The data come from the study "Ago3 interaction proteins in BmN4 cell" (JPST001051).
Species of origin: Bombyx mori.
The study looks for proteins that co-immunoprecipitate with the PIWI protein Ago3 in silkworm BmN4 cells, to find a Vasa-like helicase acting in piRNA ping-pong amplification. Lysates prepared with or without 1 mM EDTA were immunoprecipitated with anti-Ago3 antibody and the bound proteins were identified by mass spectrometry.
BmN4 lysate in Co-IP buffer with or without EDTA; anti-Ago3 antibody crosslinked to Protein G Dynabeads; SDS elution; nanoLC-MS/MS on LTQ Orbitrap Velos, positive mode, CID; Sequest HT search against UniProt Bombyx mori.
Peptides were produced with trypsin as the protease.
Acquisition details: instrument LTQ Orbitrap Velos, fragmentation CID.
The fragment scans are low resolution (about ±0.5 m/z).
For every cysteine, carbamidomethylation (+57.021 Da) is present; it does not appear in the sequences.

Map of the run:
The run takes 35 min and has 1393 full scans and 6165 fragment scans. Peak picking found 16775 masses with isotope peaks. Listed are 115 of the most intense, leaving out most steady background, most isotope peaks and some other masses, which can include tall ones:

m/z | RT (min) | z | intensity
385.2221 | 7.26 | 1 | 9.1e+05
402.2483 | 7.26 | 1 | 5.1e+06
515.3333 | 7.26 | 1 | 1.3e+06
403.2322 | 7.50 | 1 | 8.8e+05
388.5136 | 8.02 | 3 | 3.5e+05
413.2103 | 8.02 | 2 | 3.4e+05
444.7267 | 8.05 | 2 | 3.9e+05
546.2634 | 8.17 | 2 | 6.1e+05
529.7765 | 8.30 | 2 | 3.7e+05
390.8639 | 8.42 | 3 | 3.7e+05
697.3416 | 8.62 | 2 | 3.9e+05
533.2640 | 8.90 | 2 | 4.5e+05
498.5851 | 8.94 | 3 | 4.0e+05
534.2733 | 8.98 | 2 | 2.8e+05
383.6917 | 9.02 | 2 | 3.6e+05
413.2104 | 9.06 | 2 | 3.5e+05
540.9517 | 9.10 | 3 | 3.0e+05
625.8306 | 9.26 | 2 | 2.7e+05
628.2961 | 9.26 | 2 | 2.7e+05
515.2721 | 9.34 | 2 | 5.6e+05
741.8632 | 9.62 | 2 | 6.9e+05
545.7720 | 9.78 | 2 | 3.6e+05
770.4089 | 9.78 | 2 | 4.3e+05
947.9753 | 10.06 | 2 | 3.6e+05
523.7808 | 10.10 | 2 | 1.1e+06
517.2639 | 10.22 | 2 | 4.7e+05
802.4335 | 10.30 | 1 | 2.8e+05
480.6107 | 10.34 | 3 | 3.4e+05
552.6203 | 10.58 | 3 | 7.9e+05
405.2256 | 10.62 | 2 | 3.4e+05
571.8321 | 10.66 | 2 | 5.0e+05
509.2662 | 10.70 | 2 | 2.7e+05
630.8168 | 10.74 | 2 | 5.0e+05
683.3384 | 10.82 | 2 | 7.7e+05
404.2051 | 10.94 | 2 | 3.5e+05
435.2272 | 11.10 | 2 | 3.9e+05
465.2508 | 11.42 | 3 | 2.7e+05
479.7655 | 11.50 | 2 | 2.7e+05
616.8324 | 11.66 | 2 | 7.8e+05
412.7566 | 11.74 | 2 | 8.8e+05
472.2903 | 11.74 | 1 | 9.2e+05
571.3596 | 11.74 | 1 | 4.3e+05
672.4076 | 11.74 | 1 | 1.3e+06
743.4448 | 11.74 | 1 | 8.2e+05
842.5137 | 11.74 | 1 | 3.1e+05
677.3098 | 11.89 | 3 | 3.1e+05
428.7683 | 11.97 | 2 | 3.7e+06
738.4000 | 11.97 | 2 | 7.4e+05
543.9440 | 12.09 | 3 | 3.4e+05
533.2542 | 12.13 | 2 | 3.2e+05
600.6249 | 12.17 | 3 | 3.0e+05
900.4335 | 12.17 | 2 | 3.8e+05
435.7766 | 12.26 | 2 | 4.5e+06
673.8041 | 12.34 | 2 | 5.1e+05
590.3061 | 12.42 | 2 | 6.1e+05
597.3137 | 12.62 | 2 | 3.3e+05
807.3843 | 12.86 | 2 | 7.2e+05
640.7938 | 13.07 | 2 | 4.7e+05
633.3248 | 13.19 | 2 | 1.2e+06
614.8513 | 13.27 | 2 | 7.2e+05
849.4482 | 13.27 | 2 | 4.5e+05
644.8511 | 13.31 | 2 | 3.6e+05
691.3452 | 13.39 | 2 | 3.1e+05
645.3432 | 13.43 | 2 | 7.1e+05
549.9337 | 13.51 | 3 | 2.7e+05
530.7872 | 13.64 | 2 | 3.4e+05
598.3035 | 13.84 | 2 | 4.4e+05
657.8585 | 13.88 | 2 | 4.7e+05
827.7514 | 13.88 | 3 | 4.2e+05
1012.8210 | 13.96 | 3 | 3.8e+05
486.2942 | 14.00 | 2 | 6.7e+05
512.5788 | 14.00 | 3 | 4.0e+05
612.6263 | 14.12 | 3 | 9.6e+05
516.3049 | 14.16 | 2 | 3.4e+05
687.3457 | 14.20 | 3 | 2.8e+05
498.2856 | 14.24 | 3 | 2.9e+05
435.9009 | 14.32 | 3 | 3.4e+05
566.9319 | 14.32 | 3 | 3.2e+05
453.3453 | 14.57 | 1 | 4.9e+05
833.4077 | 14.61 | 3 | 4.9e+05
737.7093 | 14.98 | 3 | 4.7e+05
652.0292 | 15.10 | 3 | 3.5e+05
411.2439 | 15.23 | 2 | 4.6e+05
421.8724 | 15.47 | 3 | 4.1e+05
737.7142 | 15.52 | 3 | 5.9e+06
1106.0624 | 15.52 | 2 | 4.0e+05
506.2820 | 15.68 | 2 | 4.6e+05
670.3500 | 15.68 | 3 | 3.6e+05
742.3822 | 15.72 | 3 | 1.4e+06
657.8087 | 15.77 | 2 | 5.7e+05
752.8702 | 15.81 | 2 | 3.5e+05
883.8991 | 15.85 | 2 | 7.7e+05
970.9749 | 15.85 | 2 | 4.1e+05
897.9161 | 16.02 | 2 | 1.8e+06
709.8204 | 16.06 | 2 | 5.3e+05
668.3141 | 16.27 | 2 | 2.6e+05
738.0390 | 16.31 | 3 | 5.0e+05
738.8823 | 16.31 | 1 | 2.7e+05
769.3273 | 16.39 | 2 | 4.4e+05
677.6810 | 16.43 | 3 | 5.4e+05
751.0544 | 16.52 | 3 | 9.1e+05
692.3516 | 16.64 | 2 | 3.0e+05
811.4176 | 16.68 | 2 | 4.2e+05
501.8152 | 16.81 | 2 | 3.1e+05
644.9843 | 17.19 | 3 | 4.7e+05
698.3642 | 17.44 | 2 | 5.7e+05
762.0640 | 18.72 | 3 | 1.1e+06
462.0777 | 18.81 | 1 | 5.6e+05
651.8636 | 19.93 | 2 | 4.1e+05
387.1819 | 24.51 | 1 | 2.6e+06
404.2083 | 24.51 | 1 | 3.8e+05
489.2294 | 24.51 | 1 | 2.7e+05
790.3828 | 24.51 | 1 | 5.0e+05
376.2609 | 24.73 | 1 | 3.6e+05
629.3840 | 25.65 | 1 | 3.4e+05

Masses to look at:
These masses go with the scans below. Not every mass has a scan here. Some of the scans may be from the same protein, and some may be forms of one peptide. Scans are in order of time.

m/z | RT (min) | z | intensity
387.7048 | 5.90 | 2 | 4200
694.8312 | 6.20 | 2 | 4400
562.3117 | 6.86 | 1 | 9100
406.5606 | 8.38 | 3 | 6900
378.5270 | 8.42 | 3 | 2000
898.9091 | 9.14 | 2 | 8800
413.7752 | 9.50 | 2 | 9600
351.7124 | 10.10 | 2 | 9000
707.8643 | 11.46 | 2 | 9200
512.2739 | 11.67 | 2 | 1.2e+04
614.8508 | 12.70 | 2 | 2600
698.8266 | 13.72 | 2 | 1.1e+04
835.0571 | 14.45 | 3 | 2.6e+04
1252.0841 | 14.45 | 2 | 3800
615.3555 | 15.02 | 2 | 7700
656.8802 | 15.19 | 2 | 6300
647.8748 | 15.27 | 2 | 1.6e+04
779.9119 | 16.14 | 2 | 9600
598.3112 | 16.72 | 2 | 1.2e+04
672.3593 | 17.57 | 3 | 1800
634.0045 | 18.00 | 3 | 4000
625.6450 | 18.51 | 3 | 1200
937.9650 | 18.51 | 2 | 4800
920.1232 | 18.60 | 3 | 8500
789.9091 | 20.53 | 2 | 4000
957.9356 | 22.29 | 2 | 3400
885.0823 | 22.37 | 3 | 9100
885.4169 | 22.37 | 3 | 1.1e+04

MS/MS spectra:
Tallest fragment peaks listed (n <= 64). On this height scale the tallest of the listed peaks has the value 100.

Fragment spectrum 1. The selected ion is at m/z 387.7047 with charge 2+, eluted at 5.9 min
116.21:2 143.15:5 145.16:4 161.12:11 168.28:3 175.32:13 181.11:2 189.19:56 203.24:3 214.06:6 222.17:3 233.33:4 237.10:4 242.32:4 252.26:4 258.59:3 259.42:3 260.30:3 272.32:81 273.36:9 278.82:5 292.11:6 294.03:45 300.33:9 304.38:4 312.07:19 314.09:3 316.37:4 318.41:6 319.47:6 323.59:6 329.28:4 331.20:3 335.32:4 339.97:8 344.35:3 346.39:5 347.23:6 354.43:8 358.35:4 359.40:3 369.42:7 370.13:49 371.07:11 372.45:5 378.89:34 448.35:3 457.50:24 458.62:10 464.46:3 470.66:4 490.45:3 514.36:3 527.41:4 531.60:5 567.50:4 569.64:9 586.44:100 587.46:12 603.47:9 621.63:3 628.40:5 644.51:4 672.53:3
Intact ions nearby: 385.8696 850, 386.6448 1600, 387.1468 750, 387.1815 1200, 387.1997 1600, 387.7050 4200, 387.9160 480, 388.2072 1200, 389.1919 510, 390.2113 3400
Suggested sequence: STEVNPK [probable]
Protein: Elongation factor 1-alpha (P29520)
Ions assigned: 161.12 = a(2), 189.19 = b(2), 294.03 = y(5)++, 300.33 = b(3)-H2O, 358.35 = y(3), 378.89 = precursor-H2O++, 457.50 = y(4), 514.36 = b(5)-NH3, 586.44 = y(5), 587.46 = y(5) 13C, 628.40 = b(6)

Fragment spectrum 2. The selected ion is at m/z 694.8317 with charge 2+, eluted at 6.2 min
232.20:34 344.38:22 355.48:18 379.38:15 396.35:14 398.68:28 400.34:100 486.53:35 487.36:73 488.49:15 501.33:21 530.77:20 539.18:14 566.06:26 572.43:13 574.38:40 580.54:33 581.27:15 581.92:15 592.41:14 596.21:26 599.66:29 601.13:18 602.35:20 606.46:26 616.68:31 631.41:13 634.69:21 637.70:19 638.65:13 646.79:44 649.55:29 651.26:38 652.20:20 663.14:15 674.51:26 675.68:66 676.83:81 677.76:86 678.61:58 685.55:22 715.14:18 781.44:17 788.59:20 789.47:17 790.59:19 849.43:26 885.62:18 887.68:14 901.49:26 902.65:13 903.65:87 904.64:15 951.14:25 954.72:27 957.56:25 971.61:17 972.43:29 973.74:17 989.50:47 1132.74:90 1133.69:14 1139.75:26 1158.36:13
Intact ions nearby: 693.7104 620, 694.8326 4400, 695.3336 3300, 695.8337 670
Suggested sequence: NAASAANNTSSPAGR [confident]
Protein: RRM domain-containing protein (A0A8R1WIA4)
Ions assigned: 232.20 = y(2), 344.38 = b(4), 400.34 = y(4), 487.36 = y(5), 488.49 = y(5) 13C, 574.38 = y(6), 602.35 = y(13)++, 789.47 = y(8), 903.65 = y(9), 904.64 = y(9) 13C, 957.56 = y(10)-NH3, 971.61 = b(11)-H2O, 972.43 = b(11)-NH3, 989.50 = b(11), 1132.74 = y(12), 1133.69 = y(12) 13C

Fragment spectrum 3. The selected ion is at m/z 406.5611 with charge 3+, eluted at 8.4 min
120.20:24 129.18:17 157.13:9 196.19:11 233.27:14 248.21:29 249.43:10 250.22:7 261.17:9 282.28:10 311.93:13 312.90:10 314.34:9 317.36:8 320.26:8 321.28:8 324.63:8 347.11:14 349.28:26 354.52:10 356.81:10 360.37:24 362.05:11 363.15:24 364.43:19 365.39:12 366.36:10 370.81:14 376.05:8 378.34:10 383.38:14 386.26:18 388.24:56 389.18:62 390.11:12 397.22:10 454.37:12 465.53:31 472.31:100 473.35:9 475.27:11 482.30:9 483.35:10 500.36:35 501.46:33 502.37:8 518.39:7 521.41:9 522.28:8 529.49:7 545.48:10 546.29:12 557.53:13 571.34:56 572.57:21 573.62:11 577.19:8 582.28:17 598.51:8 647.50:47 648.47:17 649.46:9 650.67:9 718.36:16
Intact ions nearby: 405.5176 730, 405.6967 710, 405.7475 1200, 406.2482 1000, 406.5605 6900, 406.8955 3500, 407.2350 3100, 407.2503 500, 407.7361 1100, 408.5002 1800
Suggested sequence: KGAGSVFVSHTK [confident]
Protein: Large ribosomal subunit protein uL2 (RpL8, Q5UAT2)
Ions assigned: 120.20 = immonium F, 129.18 = y(1)-H2O or b(3)++, 248.21 = y(2), 472.31 = y(4), 473.35 = y(4) 13C, 482.30 = b(6)-H2O, 500.36 = b(6), 545.48 = y(11)++, 571.34 = y(5), 647.50 = b(7), 648.47 = b(7) 13C, 718.36 = y(6)

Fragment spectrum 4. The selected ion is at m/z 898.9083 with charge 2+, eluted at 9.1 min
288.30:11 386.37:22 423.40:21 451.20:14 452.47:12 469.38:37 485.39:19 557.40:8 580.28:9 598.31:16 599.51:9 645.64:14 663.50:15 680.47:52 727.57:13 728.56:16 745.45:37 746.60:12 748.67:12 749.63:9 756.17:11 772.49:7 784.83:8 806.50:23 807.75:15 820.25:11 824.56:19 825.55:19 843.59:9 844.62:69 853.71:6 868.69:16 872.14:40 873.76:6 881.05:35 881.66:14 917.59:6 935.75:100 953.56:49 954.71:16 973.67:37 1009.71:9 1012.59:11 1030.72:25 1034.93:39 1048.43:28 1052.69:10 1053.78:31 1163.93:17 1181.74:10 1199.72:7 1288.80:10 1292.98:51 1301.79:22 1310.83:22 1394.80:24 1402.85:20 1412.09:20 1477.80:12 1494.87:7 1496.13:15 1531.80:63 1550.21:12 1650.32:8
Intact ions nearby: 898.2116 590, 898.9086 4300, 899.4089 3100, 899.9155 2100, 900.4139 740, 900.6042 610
Suggested sequence: [+42.0106]-AGNTTEEVEGSTTTETK [confident]
Protein: eIF-4F 25 kDa subunit (732913, Q1HPI1)
Ions assigned: 386.37 = b(4), 469.38 = b(5)-H2O, 598.31 = b(6)-H2O, 663.50 = y(6)-NH3, 680.47 = y(6), 727.57 = b(7)-H2O, 728.56 = b(7)-NH3, 745.45 = b(7), 746.60 = b(7) 13C, 806.50 = y(8)-H2O, 824.56 = y(8), 844.62 = b(8), 953.56 = y(9), 954.71 = y(9) 13C, 973.67 = b(9), 1012.59 = b(10)-H2O, 1030.72 = b(10), 1052.69 = y(10), 1181.74 = y(11), 1301.79 = b(13)-H2O, 1310.83 = y(12), 1394.80 = y(13)-NH3, 1402.85 = b(14)-H2O, 1494.87 = y(14)-H2O, 1531.80 = b(15)-H2O

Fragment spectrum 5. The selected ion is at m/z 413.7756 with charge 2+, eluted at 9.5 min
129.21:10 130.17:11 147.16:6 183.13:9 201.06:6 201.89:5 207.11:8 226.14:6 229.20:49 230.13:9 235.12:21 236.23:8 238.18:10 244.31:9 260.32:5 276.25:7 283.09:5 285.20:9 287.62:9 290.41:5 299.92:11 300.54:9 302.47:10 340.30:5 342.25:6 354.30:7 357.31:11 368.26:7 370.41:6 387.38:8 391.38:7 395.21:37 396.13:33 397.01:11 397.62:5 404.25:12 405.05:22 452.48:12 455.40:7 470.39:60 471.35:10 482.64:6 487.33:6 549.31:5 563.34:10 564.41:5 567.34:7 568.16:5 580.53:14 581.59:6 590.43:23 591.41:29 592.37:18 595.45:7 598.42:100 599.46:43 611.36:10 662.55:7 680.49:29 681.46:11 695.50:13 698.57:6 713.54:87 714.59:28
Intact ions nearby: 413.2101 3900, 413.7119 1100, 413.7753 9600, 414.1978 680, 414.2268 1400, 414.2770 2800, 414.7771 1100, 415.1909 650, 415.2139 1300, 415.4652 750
Suggested sequence: IDKPILK [likely]
Protein: Large ribosomal subunit protein uL2 (RpL8, Q5UAT2), if the peptide is right
Ions assigned: 129.21 = y(1)-H2O, 130.17 = y(1)-NH3, 147.16 = y(1), 229.20 = b(2), 260.32 = y(2), 299.92 = y(5)++, 340.30 = b(3)-NH3, 357.31 = b(3), 405.05 = precursor-H2O++, 470.39 = y(4), 471.35 = y(4) 13C, 549.31 = b(5)-H2O, 567.34 = b(5), 598.42 = y(5), 599.46 = y(5) 13C, 662.55 = b(6)-H2O, 680.49 = b(6), 681.46 = b(6) 13C, 695.50 = y(6)-H2O, 713.54 = y(6), 714.59 = y(6) 13C

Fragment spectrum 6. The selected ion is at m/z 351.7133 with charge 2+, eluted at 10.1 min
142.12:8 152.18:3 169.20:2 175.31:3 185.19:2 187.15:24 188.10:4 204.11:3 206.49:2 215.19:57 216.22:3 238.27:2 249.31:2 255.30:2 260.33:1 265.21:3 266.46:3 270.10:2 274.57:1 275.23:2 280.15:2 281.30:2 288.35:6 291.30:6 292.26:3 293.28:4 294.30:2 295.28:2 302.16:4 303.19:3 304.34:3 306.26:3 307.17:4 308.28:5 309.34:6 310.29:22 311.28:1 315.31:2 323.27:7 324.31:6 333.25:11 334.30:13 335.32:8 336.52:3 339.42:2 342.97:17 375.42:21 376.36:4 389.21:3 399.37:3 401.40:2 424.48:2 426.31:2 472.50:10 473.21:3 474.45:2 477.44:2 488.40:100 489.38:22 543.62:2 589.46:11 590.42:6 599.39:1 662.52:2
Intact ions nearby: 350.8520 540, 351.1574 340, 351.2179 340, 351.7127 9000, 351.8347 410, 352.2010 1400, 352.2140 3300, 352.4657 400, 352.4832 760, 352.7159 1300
Suggested sequence: no reliable match

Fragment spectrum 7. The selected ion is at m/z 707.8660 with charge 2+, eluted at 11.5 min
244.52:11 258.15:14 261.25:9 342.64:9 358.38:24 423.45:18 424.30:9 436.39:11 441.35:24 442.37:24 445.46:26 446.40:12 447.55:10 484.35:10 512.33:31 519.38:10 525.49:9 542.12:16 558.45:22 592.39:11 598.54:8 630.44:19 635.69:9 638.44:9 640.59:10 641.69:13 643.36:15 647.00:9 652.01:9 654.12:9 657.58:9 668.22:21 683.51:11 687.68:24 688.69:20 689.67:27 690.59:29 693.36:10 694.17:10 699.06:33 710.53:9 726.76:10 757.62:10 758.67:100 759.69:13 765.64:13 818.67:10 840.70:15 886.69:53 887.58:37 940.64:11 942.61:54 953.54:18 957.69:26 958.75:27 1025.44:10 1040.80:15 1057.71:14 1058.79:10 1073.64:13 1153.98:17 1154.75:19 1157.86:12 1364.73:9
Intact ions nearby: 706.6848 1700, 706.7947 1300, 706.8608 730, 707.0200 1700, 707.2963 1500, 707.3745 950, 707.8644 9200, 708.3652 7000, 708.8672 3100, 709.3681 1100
Suggested sequence: QESLAQAELSNPK [confident]
Protein: Uncharacterized protein (692544, A0A8R2C7N2)
Ions assigned: 258.15 = b(2), 358.38 = y(3), 441.35 = b(4)-NH3, 445.46 = y(4), 512.33 = b(5)-NH3, 558.45 = y(5), 657.58 = b(6), 687.68 = y(6), 699.06 = precursor-H2O++, 710.53 = b(7)-H2O, 758.67 = y(7), 759.69 = y(7) 13C, 886.69 = y(8), 887.58 = y(8) 13C, 940.64 = y(9)-NH3, 957.69 = y(9), 1057.71 = b(10), 1058.79 = b(10) 13C, 1154.75 = b(11)-NH3, 1157.86 = y(11)

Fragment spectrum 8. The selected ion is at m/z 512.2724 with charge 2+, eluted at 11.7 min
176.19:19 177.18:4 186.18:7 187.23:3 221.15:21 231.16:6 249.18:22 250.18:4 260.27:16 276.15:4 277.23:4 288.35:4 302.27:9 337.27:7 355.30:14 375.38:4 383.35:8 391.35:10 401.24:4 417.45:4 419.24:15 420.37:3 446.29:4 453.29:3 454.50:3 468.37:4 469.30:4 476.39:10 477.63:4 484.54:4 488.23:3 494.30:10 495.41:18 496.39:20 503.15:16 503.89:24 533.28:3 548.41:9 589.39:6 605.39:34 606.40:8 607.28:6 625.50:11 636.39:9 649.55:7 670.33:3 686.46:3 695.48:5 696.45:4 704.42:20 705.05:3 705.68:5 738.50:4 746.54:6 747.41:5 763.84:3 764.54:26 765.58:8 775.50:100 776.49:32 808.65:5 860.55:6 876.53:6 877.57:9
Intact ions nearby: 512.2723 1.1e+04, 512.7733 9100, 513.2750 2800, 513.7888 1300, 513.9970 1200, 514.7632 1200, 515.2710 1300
Suggested sequence: FTAVETDIK [confident]
Protein: Uncharacterized protein (692544, A0A8R2C7N2)
Ions assigned: 221.15 = a(2), 231.16 = b(2)-H2O, 249.18 = b(2), 260.27 = y(2), 302.27 = b(3)-H2O, 375.38 = y(3), 391.35 = a(4), 401.24 = b(4)-H2O, 419.24 = b(4), 420.37 = b(4) 13C, 476.39 = y(4), 503.15 = precursor-H2O++, 548.41 = b(5), 605.39 = y(5), 606.40 = y(5) 13C, 686.46 = y(6)-H2O, 704.42 = y(6), 764.54 = b(7), 765.58 = b(7) 13C, 775.50 = y(7), 776.49 = y(7) 13C, 876.53 = y(8), 877.57 = b(8)

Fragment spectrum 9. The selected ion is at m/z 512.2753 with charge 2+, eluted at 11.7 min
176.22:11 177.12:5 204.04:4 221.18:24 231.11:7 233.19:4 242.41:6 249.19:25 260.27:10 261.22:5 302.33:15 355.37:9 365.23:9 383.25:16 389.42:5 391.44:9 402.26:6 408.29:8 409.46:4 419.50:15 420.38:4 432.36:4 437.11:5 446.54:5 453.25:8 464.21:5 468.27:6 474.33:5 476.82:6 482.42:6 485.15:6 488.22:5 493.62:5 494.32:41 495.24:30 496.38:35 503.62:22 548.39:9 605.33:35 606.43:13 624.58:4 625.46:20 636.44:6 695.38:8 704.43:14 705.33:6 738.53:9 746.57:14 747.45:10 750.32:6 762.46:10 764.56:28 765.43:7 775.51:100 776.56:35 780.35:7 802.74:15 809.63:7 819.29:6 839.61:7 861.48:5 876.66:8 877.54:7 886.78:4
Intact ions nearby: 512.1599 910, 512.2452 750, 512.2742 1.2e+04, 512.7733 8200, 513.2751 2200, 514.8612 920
The same precursor as scan 8 and at about the same time. Shared peaks include scan 8's b(5), b(7), b(8), y(2), y(5), y(6), y(7) and y(8).
Suggested sequence: FTAVETDIK [confident]
Protein: Uncharacterized protein (692544, A0A8R2C7N2)
Ions assigned: 221.18 = a(2), 231.11 = b(2)-H2O, 249.19 = b(2), 260.27 = y(2), 302.33 = b(3)-H2O, 503.62 = precursor-H2O++, 548.39 = b(5), 605.33 = y(5), 606.43 = y(5) 13C, 704.43 = y(6), 705.33 = y(6) 13C, 764.56 = b(7), 765.43 = b(7) 13C, 775.51 = y(7), 776.56 = y(7) 13C, 876.66 = y(8), 877.54 = b(8)

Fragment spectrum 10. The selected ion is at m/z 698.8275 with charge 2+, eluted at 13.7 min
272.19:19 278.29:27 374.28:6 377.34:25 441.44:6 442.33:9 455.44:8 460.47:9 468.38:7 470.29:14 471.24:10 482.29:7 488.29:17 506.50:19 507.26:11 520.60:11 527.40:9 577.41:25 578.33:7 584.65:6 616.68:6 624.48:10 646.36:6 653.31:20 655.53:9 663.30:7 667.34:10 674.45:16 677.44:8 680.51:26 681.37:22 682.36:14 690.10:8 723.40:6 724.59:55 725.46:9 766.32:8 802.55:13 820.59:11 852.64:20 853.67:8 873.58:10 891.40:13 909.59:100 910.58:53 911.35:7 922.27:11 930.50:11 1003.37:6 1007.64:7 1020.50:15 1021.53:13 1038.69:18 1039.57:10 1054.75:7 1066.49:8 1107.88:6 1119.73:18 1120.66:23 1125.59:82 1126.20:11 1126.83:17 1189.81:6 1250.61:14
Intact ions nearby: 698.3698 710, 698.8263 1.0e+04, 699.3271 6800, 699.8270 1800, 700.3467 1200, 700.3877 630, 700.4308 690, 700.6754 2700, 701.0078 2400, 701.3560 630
Suggested sequence: DGVSEGQFAEVMK [confident]
Protein: Uncharacterized protein (692544, A0A8R2C7N2)
Ions assigned: 272.19 = b(3), 278.29 = y(2), 377.34 = y(3), 455.44 = y(8)++, 470.29 = b(5)-H2O, 488.29 = b(5), 506.50 = y(4), 527.40 = b(6)-H2O, 577.41 = y(5), 578.33 = y(5) 13C, 690.10 = precursor-H2O++, 724.59 = y(6), 725.46 = y(6) 13C, 820.59 = b(8), 852.64 = y(7), 853.67 = y(7) 13C, 873.58 = b(9)-H2O, 891.40 = b(9), 909.59 = y(8), 910.58 = y(8) 13C, 1003.37 = b(10)-NH3, 1020.50 = b(10), 1038.69 = y(9), 1039.57 = y(9) 13C, 1119.73 = b(11), 1125.59 = y(10), 1250.61 = b(12)

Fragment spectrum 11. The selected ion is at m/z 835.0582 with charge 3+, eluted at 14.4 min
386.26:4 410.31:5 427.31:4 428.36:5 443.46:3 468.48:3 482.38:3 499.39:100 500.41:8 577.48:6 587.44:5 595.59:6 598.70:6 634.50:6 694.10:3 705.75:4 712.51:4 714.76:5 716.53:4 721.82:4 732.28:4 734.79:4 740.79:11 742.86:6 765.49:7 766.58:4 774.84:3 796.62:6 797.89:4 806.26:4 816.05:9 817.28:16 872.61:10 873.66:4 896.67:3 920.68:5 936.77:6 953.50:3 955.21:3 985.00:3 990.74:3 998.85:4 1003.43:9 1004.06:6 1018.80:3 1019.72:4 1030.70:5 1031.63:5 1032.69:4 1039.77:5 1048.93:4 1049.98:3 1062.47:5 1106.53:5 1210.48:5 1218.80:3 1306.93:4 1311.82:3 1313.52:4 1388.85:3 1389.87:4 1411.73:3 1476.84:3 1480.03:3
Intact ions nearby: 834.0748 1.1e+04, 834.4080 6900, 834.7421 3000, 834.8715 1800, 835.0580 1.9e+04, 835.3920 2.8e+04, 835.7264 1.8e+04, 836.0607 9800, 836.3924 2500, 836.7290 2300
Suggested sequence: GGPSQPAPSSSDIDTFSCNVPNRI [probable]
Protein: Transcriptional activator protein Pur-beta (A0A8R2HLL2)
Ions assigned: 410.31 = b(5)-NH3, 427.31 = b(5), 482.38 = y(4)-NH3, 499.39 = y(4), 500.41 = y(4) 13C, 577.48 = b(7)-H2O, 712.51 = y(6), 872.61 = y(7), 873.66 = y(7) 13C, 896.67 = b(18)++, 955.21 = y(17)++, 990.74 = y(18)++, 1003.43 = b(20)++

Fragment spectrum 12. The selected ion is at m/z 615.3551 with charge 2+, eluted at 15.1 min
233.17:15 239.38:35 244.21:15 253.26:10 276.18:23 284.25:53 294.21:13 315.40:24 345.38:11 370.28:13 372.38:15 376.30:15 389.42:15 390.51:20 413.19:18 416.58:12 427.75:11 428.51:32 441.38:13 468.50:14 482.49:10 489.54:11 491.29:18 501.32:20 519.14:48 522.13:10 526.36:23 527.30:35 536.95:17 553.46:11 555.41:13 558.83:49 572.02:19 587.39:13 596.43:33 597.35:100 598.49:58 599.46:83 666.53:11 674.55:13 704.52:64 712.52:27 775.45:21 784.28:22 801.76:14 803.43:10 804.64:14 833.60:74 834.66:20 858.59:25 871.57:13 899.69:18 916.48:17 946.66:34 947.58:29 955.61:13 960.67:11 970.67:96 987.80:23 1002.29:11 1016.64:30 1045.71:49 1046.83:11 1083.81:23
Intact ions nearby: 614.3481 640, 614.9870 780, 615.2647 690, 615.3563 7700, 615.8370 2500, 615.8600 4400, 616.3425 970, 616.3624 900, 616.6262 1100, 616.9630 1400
Suggested sequence: IAVLESEVLEK [confident]
Protein: Nucleoprotein TPR (A0A8R2R108)
Ions assigned: 276.18 = y(2), 284.25 = b(3), 372.38 = y(3)-NH3, 389.42 = y(3), 526.36 = b(5), 558.83 = y(10)++, 704.52 = y(6), 833.60 = y(7), 834.66 = y(7) 13C, 946.66 = y(8), 1045.71 = y(9), 1046.83 = y(9) 13C, 1083.81 = b(10)

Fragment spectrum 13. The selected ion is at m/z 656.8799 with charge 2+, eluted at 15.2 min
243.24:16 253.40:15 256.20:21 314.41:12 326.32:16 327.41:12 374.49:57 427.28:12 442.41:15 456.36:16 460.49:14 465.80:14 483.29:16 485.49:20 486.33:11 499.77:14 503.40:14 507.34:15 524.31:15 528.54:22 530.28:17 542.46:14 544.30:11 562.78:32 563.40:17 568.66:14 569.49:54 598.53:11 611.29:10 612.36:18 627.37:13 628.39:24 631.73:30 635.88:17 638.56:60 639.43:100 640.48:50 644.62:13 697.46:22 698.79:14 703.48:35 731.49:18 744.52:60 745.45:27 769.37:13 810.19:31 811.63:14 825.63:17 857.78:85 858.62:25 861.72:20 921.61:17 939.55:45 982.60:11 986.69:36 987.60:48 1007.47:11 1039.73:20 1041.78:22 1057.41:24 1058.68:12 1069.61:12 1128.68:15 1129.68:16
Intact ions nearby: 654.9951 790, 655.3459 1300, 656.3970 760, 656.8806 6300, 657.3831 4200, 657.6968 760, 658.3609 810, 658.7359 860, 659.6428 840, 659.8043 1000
Suggested sequence: LAAAEIQLENLK [confident]
Protein: Nucleoprotein TPR (A0A8R2R108)
Ions assigned: 243.24 = y(2)-NH3, 256.20 = b(3), 374.49 = y(3), 456.36 = b(5), 503.40 = y(4), 569.49 = b(6), 598.53 = y(5)-H2O, 697.46 = b(7), 744.52 = y(6), 745.45 = y(6) 13C, 857.78 = y(7), 858.62 = y(7) 13C, 921.61 = b(9)-H2O, 939.55 = b(9), 986.69 = y(8), 1128.68 = y(10)

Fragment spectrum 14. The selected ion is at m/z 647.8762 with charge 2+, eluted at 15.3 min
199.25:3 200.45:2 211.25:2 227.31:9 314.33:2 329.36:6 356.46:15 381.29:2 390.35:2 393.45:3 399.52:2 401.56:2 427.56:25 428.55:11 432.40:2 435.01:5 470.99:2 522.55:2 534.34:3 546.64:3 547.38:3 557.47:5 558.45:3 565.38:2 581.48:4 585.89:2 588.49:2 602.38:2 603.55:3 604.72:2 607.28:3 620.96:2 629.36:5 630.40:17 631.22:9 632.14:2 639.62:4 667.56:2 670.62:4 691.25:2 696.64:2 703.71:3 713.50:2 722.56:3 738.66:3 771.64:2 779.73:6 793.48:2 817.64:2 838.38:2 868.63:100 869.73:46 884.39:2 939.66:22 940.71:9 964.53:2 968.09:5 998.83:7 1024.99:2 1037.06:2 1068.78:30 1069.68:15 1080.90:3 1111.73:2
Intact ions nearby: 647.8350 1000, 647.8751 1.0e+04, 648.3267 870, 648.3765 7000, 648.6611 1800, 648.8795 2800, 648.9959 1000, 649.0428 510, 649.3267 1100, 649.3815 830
Suggested sequence: ILEAPTLEVGPR [confident]
Protein: Uncharacterized protein (692544, A0A8R2C7N2)
Ions assigned: 199.25 = a(2), 227.31 = b(2), 329.36 = y(3), 356.46 = b(3), 399.52 = a(4), 427.56 = b(4), 435.01 = y(8)++, 557.47 = y(5), 670.62 = y(6), 738.66 = b(7), 868.63 = y(8), 869.73 = y(8) 13C, 939.66 = y(9), 940.71 = y(9) 13C, 1068.78 = y(10), 1069.68 = y(10) 13C

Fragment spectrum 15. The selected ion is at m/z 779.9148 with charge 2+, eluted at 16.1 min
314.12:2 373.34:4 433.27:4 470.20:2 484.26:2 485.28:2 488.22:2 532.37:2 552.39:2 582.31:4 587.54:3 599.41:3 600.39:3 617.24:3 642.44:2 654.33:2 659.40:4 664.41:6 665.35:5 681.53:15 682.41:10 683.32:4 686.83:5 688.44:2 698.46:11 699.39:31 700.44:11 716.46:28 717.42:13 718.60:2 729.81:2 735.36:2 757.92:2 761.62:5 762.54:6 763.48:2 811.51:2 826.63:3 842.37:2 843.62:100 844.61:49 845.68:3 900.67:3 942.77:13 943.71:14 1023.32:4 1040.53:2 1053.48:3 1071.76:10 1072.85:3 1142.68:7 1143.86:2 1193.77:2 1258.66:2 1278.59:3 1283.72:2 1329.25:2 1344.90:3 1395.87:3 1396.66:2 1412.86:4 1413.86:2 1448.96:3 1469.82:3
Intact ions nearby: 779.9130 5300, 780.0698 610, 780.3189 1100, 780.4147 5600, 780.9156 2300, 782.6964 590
Suggested sequence: TNSNAEVPPEFLIK [confident]
Protein: eIF-4F 25 kDa subunit (732913, Q1HPI1)
Ions assigned: 373.34 = y(3), 488.22 = b(5), 599.41 = b(6)-H2O, 617.24 = b(6), 688.44 = a(7), 698.46 = b(7)-H2O, 699.39 = b(7)-NH3, 700.44 = b(7)-NH3 13C, 716.46 = b(7), 717.42 = b(7) 13C, 826.63 = y(7)-NH3, 843.62 = y(7), 844.61 = y(7) 13C, 942.77 = y(8), 1071.76 = y(9), 1072.85 = y(9) 13C, 1142.68 = y(10), 1143.86 = y(10) 13C, 1395.87 = b(13)-NH3, 1412.86 = b(13), 1413.86 = b(13) 13C

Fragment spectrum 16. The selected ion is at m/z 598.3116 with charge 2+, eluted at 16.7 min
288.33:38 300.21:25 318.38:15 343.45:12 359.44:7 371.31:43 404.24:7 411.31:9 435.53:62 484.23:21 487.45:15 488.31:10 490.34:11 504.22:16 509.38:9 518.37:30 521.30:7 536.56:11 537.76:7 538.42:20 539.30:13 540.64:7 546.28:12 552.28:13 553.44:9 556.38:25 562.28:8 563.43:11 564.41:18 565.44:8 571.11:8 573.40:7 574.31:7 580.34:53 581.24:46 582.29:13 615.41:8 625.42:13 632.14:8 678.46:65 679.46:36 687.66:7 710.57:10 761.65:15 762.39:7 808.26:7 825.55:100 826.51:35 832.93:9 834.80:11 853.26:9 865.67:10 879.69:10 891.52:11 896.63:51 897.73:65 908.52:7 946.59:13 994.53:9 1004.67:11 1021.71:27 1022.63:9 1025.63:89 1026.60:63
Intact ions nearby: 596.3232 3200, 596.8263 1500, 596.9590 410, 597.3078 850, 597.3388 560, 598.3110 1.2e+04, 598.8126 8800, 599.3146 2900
Suggested sequence: AVEAFNEFIR [confident]
Protein: Uncharacterized protein (692544, A0A8R2C7N2)
Ions assigned: 288.33 = y(2), 300.21 = b(3), 371.31 = b(4), 435.53 = y(3), 490.34 = a(5), 518.37 = b(5), 564.41 = y(4), 565.44 = y(4) 13C, 615.41 = b(6)-NH3, 678.46 = y(5), 679.46 = y(5) 13C, 825.55 = y(6), 826.51 = y(6) 13C, 891.52 = b(8)-NH3, 896.63 = y(7), 908.52 = b(8), 1004.67 = b(9)-NH3, 1021.71 = b(9), 1022.63 = b(9) 13C, 1025.63 = y(8), 1026.60 = y(8) 13C

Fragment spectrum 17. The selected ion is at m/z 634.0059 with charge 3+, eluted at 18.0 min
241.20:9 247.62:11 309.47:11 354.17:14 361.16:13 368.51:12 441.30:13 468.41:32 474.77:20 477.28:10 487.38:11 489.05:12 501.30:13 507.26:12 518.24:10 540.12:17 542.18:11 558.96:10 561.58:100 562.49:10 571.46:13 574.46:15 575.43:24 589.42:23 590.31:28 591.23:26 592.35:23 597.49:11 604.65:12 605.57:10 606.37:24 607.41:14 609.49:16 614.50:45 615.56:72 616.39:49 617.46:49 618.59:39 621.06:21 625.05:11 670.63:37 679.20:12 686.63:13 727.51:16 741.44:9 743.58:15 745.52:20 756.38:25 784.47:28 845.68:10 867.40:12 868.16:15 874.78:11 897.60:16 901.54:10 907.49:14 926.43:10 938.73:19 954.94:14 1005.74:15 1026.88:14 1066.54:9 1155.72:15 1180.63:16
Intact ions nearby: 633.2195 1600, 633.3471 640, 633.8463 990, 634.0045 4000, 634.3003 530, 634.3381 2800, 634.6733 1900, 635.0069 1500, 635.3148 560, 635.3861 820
Suggested sequence: ASDKPDLGLEELASLDVK [likely]
Protein: LIM zinc-binding domain-containing protein (A0A8R2GDI7), if the peptide is right
Ions assigned: 361.16 = y(3), 558.96 = y(10)++, 561.58 = y(5), 562.49 = y(5) 13C, 614.50 = b(6), 615.56 = y(6)-NH3, 670.63 = b(13)++, 727.51 = b(7), 745.52 = y(7), 784.47 = b(8), 874.78 = y(8), 897.60 = b(9), 1155.72 = b(11)

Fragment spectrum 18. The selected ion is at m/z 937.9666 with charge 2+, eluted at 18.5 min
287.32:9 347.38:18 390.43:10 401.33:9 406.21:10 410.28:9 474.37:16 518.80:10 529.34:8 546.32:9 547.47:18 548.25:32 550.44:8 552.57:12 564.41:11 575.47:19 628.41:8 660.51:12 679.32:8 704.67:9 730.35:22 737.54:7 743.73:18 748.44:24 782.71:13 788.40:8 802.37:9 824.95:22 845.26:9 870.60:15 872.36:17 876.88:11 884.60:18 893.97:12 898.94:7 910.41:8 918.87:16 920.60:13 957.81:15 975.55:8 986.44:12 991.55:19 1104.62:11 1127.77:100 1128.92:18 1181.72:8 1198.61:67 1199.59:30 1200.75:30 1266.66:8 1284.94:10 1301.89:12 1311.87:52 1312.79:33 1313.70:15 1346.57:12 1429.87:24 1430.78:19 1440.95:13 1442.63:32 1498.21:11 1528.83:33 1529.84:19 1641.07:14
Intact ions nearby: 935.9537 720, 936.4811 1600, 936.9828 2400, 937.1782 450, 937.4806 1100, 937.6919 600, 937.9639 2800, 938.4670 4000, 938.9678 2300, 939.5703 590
Suggested sequence: TYGLEIANEFYQVEAK [confident]
Protein: Uncharacterized protein (692544, A0A8R2C7N2)
Ions assigned: 347.38 = y(3), 546.32 = b(5)-H2O, 564.41 = b(5), 730.35 = b(7)-H2O, 737.54 = y(6), 748.44 = b(7), 884.60 = y(7), 991.55 = b(9), 1127.77 = y(9), 1128.92 = y(9) 13C, 1181.72 = y(10)-NH3, 1198.61 = y(10), 1199.59 = y(10) 13C, 1301.89 = b(11), 1311.87 = y(11), 1312.79 = y(11) 13C, 1429.87 = b(12), 1430.78 = b(12) 13C, 1440.95 = y(12), 1528.83 = b(13), 1529.84 = b(13) 13C

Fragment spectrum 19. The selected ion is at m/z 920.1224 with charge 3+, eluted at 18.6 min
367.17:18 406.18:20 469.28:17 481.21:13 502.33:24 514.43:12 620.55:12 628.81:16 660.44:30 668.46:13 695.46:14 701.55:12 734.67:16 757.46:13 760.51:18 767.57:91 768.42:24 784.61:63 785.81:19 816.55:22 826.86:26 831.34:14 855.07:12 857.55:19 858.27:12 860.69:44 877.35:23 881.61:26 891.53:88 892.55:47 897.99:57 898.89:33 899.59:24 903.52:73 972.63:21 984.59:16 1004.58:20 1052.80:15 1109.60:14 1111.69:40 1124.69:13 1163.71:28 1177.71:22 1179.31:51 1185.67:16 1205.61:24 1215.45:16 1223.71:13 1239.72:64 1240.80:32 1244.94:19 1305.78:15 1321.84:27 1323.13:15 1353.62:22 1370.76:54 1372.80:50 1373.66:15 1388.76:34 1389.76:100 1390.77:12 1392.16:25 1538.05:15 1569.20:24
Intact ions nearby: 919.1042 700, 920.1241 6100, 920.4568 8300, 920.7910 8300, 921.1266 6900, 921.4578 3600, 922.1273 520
Suggested sequence: ATLEVGNVMPVGAMPEGTIVCNLEEK [probable]
Protein: Large ribosomal subunit protein uL2 (RpL8, Q5UAT2)
Ions assigned: 514.43 = b(5), 620.55 = b(13)++, 668.46 = b(7)-NH3, 734.67 = b(15)++, 760.51 = y(13)++, 784.61 = b(8), 891.53 = y(7), 892.55 = y(7) 13C, 1004.58 = y(8), 1111.69 = b(11), 1163.71 = y(22)-H2O++, 1177.71 = b(23)++, 1239.72 = b(13), 1240.80 = b(13) 13C, 1370.76 = b(14), 1388.76 = y(12)

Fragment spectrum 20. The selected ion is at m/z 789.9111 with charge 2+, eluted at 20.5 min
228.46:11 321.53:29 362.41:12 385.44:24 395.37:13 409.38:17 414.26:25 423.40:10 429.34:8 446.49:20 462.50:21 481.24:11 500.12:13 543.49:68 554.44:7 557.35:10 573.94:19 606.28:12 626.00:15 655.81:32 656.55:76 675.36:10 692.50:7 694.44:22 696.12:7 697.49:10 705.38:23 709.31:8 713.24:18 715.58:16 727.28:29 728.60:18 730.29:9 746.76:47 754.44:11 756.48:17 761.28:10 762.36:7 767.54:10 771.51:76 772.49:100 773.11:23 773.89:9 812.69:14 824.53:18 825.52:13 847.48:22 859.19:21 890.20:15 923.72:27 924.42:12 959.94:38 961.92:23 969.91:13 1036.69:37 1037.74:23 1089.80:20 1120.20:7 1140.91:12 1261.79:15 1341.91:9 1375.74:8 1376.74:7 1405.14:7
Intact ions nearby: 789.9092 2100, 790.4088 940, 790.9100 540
Suggested sequence: [+42.0106]-TAFEEFGVLPEIGK [confident]
Protein: ATP-dependent RNA helicase (A0A8R2QYR7)
Ions assigned: 362.41 = b(3), 446.49 = y(4), 543.49 = y(5), 656.55 = y(6), 767.54 = b(6), 812.69 = y(8), 824.53 = b(7), 923.72 = b(8), 959.94 = y(9), 1036.69 = b(9), 1037.74 = b(9) 13C, 1375.74 = b(12), 1376.74 = b(12) 13C

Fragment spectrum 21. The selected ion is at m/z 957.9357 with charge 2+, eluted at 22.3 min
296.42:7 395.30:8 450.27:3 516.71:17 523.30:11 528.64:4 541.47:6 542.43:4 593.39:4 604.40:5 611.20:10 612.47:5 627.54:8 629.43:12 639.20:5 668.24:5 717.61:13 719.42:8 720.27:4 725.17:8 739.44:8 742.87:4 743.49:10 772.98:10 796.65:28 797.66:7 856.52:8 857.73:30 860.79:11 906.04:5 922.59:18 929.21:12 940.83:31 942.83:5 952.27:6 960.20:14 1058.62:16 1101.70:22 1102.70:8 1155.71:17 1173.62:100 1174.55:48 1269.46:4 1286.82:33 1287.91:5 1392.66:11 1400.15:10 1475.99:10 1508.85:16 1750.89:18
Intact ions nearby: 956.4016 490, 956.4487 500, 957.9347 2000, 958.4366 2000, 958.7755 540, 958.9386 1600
Suggested sequence: DALTDLLDDFGTDDGGFK [probable]
Protein: Transcriptional activator protein Pur-beta (A0A8R2HLL2)
Ions assigned: 523.30 = y(5), 612.47 = b(6)-NH3, 629.43 = b(6), 739.44 = y(7), 796.65 = y(8), 797.66 = y(8) 13C, 857.73 = b(8), 1058.62 = y(10), 1101.70 = b(10)-H2O, 1102.70 = b(10)-H2O 13C, 1155.71 = y(11)-H2O, 1173.62 = y(11), 1174.55 = y(11) 13C, 1286.82 = y(12), 1287.91 = y(12) 13C, 1392.66 = b(13), 1750.89 = b(17)-H2O

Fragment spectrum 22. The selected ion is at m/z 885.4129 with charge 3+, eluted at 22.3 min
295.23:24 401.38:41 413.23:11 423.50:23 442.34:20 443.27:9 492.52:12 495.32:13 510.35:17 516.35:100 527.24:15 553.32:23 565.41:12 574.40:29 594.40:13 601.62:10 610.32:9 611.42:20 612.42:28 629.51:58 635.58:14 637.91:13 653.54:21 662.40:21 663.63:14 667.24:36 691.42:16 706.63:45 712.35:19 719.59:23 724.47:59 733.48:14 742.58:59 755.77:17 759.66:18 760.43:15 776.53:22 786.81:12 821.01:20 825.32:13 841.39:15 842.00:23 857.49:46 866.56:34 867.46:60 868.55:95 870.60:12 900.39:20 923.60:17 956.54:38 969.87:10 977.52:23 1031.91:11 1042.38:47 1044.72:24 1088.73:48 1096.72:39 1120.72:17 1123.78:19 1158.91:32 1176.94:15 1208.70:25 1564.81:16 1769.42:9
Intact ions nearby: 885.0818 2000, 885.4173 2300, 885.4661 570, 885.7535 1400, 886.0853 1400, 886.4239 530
Suggested sequence: DALTDLLDDFGTDDGGFKGELPEGR with an M+1 precursor [probable]
Protein: Transcriptional activator protein Pur-beta (A0A8R2HLL2)
Ions assigned: 401.38 = b(4), 516.35 = b(5), 611.42 = b(6)-H2O, 629.51 = b(6), 724.47 = b(7)-H2O, 742.58 = b(7), 857.49 = b(8), 868.55 = y(8)-NH3, 956.54 = y(18)++, 977.52 = b(19)++, 1042.38 = b(20)++, 1564.81 = b(15)

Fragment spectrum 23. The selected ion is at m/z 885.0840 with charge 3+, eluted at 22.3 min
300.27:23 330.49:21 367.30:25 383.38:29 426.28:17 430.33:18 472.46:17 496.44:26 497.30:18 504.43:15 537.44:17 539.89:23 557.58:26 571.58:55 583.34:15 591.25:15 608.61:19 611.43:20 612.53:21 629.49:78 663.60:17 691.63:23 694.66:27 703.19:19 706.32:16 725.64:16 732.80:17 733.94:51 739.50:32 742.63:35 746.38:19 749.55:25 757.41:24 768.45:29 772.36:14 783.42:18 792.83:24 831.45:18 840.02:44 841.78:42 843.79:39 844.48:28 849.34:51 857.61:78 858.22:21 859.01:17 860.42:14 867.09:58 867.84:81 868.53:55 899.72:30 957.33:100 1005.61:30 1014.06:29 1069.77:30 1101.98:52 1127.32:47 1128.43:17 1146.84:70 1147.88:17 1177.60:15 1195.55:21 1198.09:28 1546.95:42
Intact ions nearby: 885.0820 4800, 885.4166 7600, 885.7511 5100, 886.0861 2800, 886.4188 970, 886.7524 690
Suggested sequence: DALTDLLDDFGTDDGGFKGELPEGR [probable]
Protein: Transcriptional activator protein Pur-beta (A0A8R2HLL2)
Ions assigned: 300.27 = b(3), 383.38 = b(4)-H2O, 571.58 = y(5), 611.43 = b(6)-H2O, 629.49 = b(6), 739.50 = y(14)++, 742.63 = b(7), 841.78 = y(16)++, 857.61 = b(8), 1069.77 = y(20)++, 1127.32 = y(21)++, 1146.84 = y(11), 1147.88 = y(11) 13C, 1177.60 = y(22)++

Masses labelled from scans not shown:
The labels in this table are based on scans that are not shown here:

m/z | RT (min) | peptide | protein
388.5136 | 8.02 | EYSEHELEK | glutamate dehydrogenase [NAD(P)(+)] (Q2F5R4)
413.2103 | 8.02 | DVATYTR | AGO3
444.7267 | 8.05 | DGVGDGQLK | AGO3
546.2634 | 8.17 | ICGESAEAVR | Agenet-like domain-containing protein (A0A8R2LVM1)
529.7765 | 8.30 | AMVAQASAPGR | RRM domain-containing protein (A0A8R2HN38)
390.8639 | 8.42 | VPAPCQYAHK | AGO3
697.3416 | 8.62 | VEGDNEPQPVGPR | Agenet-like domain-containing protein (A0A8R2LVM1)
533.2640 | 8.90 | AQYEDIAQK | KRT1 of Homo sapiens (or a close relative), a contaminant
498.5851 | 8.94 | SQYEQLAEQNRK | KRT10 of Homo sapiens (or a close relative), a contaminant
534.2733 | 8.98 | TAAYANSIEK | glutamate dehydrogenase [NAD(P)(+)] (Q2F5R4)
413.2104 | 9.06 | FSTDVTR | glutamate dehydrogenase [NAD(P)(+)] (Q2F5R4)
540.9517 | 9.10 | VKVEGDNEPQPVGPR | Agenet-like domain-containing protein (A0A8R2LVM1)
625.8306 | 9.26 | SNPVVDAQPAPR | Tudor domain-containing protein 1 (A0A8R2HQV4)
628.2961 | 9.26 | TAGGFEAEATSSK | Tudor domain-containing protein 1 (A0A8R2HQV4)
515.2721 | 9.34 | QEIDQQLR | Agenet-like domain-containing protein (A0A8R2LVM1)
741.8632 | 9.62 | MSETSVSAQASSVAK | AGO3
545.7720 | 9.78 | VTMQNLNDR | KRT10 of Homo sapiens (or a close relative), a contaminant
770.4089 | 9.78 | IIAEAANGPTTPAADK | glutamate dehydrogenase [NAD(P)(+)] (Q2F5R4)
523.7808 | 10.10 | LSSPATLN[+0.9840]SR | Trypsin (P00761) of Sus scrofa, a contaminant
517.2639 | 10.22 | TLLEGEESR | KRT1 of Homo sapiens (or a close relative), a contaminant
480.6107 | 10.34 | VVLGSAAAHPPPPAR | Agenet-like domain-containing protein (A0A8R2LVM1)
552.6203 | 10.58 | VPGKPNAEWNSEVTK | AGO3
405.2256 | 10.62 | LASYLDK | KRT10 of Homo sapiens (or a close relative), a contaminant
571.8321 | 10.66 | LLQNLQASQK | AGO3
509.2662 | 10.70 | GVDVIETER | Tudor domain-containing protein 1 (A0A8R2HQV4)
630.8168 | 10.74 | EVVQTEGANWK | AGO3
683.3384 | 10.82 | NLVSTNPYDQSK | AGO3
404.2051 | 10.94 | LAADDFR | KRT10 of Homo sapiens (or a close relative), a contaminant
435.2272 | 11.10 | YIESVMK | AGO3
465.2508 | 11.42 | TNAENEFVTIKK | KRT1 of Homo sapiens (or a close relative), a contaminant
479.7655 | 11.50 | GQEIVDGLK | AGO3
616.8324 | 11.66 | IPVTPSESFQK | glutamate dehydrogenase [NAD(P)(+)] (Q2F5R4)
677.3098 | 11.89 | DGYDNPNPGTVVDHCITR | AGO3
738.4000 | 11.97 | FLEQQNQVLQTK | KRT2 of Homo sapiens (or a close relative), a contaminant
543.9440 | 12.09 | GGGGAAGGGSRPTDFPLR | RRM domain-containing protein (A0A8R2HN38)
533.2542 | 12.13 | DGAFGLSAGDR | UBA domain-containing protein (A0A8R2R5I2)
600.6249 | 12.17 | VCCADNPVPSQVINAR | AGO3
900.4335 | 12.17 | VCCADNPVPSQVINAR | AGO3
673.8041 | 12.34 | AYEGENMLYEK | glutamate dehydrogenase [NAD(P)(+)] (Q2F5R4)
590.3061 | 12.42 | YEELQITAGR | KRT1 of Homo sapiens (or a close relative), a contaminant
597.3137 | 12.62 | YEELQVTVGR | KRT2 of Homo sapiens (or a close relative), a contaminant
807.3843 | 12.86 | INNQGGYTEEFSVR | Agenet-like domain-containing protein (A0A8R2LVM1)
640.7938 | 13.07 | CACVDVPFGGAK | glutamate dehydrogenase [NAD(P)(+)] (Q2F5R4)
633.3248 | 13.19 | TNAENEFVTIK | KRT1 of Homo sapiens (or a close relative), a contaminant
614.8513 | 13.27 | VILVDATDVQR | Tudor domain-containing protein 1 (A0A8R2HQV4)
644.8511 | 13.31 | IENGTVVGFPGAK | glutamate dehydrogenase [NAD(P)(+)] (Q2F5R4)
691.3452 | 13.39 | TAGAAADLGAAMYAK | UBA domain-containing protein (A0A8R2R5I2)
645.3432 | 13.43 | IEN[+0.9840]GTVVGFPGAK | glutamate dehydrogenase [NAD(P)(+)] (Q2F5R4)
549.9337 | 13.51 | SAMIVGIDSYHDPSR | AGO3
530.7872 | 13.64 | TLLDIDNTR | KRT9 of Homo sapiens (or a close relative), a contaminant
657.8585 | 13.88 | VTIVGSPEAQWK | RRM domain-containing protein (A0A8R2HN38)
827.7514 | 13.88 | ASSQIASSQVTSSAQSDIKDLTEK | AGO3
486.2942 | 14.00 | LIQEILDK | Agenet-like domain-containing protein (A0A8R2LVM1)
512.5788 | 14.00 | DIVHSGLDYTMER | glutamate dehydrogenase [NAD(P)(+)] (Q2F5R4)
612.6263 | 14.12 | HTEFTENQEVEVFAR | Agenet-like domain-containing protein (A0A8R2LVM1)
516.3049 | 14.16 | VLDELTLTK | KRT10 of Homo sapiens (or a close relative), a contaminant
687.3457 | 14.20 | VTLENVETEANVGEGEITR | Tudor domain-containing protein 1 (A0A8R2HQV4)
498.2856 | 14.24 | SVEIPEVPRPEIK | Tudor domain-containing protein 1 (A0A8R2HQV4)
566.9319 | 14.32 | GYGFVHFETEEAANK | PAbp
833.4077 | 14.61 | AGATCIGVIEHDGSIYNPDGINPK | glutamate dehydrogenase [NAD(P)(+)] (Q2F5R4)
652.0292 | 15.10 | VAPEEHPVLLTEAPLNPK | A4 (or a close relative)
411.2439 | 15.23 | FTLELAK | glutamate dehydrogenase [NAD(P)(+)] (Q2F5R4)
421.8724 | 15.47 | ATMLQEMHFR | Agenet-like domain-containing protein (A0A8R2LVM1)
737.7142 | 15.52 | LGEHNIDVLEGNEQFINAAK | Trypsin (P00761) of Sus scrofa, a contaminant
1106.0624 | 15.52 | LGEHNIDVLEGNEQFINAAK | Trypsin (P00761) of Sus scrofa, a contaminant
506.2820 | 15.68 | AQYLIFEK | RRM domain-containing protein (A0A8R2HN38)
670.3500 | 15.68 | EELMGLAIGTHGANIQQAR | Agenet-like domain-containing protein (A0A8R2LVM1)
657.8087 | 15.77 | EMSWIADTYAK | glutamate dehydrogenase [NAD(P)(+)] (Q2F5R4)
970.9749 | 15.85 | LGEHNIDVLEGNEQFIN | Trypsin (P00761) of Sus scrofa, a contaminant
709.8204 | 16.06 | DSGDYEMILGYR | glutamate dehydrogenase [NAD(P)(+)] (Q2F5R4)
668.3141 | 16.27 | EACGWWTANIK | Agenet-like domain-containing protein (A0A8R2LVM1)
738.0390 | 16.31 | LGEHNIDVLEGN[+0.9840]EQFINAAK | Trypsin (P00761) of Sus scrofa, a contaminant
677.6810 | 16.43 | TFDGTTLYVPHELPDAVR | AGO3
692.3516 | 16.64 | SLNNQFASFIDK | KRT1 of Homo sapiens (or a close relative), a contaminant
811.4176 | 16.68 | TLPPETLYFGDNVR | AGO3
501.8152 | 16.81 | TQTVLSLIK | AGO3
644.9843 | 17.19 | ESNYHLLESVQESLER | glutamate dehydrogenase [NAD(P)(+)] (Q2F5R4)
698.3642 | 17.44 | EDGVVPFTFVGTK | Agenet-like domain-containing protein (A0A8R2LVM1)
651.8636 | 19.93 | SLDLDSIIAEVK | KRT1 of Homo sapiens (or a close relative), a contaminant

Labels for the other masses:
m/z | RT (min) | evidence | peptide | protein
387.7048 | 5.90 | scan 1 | STEVNPK | Elongation factor 1-alpha (P29520)
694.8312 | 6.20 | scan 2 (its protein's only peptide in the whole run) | NAASAANNTSSPAGR | RRM domain-containing protein (A0A8R1WIA4) (rests on one peptide)
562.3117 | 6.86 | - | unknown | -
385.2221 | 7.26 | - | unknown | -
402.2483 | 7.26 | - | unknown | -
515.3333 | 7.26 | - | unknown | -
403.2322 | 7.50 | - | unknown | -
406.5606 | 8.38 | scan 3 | KGAGSVFVSHTK | RpL8
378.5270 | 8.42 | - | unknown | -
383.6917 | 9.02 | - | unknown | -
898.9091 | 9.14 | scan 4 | [+42.0106]-AGNTTEEVEGSTTTETK | eIF-4F 25 kDa subunit (Q1HPI1)
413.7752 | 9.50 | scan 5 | IDKPILK (uncertain) | RpL8, if the peptide is right
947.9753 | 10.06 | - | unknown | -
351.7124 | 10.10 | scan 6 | unknown | -
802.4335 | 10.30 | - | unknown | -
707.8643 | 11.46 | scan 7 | QESLAQAELSNPK | Uncharacterized protein (A0A8R2C7N2)
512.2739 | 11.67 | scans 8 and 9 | FTAVETDIK | Uncharacterized protein (A0A8R2C7N2)
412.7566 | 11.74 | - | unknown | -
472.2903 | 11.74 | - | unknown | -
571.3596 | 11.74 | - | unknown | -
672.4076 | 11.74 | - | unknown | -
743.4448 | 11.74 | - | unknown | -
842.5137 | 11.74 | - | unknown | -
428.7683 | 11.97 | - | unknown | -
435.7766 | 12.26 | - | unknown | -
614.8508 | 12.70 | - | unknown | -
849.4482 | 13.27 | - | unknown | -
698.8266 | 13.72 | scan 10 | DGVSEGQFAEVMK | Uncharacterized protein (A0A8R2C7N2)
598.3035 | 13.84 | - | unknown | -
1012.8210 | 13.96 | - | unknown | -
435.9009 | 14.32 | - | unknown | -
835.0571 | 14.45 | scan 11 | GGPSQPAPSSSDIDTFSCNVPNRI | Transcriptional activator protein Pur-beta (A0A8R2HLL2)
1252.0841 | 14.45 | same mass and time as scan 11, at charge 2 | GGPSQPAPSSSDIDTFSCNVPNRI | Transcriptional activator protein Pur-beta (A0A8R2HLL2)
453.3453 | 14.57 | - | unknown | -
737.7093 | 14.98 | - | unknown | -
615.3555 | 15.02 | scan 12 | IAVLESEVLEK | Nucleoprotein TPR (A0A8R2R108)
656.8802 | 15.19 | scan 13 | LAAAEIQLENLK | Nucleoprotein TPR (A0A8R2R108)
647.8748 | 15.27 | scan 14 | ILEAPTLEVGPR | Uncharacterized protein (A0A8R2C7N2)
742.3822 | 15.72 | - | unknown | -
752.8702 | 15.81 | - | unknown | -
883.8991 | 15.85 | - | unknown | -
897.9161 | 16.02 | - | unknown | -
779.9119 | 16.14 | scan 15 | TNSNAEVPPEFLIK | eIF-4F 25 kDa subunit (Q1HPI1)
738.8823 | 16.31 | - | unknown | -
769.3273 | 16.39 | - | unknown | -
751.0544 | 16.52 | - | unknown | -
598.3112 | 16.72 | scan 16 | AVEAFNEFIR | Uncharacterized protein (A0A8R2C7N2)
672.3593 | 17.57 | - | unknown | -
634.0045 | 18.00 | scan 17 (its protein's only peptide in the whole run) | ASDKPDLGLEELASLDVK (uncertain) | LIM zinc-binding domain-containing protein (A0A8R2GDI7), if the peptide is right (rests on one peptide)
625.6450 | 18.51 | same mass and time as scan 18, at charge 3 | TYGLEIANEFYQVEAK | Uncharacterized protein (A0A8R2C7N2)
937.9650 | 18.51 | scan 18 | TYGLEIANEFYQVEAK | Uncharacterized protein (A0A8R2C7N2)
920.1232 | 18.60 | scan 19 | ATLEVGNVMPVGAMPEGTIVCNLEEK | RpL8
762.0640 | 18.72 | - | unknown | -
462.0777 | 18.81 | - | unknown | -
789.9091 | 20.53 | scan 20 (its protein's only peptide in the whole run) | [+42.0106]-TAFEEFGVLPEIGK | ATP-dependent RNA helicase (A0A8R2QYR7) (rests on one peptide)
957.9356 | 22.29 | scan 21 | DALTDLLDDFGTDDGGFK | Transcriptional activator protein Pur-beta (A0A8R2HLL2)
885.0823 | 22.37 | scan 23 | DALTDLLDDFGTDDGGFKGELPEGR | Transcriptional activator protein Pur-beta (A0A8R2HLL2)
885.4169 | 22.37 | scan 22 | DALTDLLDDFGTDDGGFKGELPEGR with an M+1 precursor | Transcriptional activator protein Pur-beta (A0A8R2HLL2)
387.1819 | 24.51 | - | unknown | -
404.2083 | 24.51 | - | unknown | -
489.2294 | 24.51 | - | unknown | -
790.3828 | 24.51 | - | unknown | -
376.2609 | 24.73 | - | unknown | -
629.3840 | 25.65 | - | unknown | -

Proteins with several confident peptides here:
- Scans 3 and 19: 2 peptides of Large ribosomal subunit protein uL2 (RpL8, Q5UAT2). These scans cover residues 10-21 and 94-119 of its 257 residues. Scan 5 may belong here too.
- Scans 4 and 15: 2 peptides of eIF-4F 25 kDa subunit (732913, Q1HPI1). These scans cover residues 2-32 of its 210 residues.
- Scans 7, 8, 9, 10, 14, 16 and 18: 6 peptides of Uncharacterized protein (692544, A0A8R2C7N2). These scans cover residues 70-82, 166-174, 448-457, 594-621 and 861-873 of its 1038 residues.
- Scans 11, 21, 22 and 23: 3 peptides of Transcriptional activator protein Pur-beta (A0A8R2HLL2). These scans cover residues 177-201 and 281-304 of its 304 residues.
- Scans 12 and 13: 2 peptides of Nucleoprotein TPR (A0A8R2R108). These scans cover residues 62-72 and 787-798 of its 2215 residues.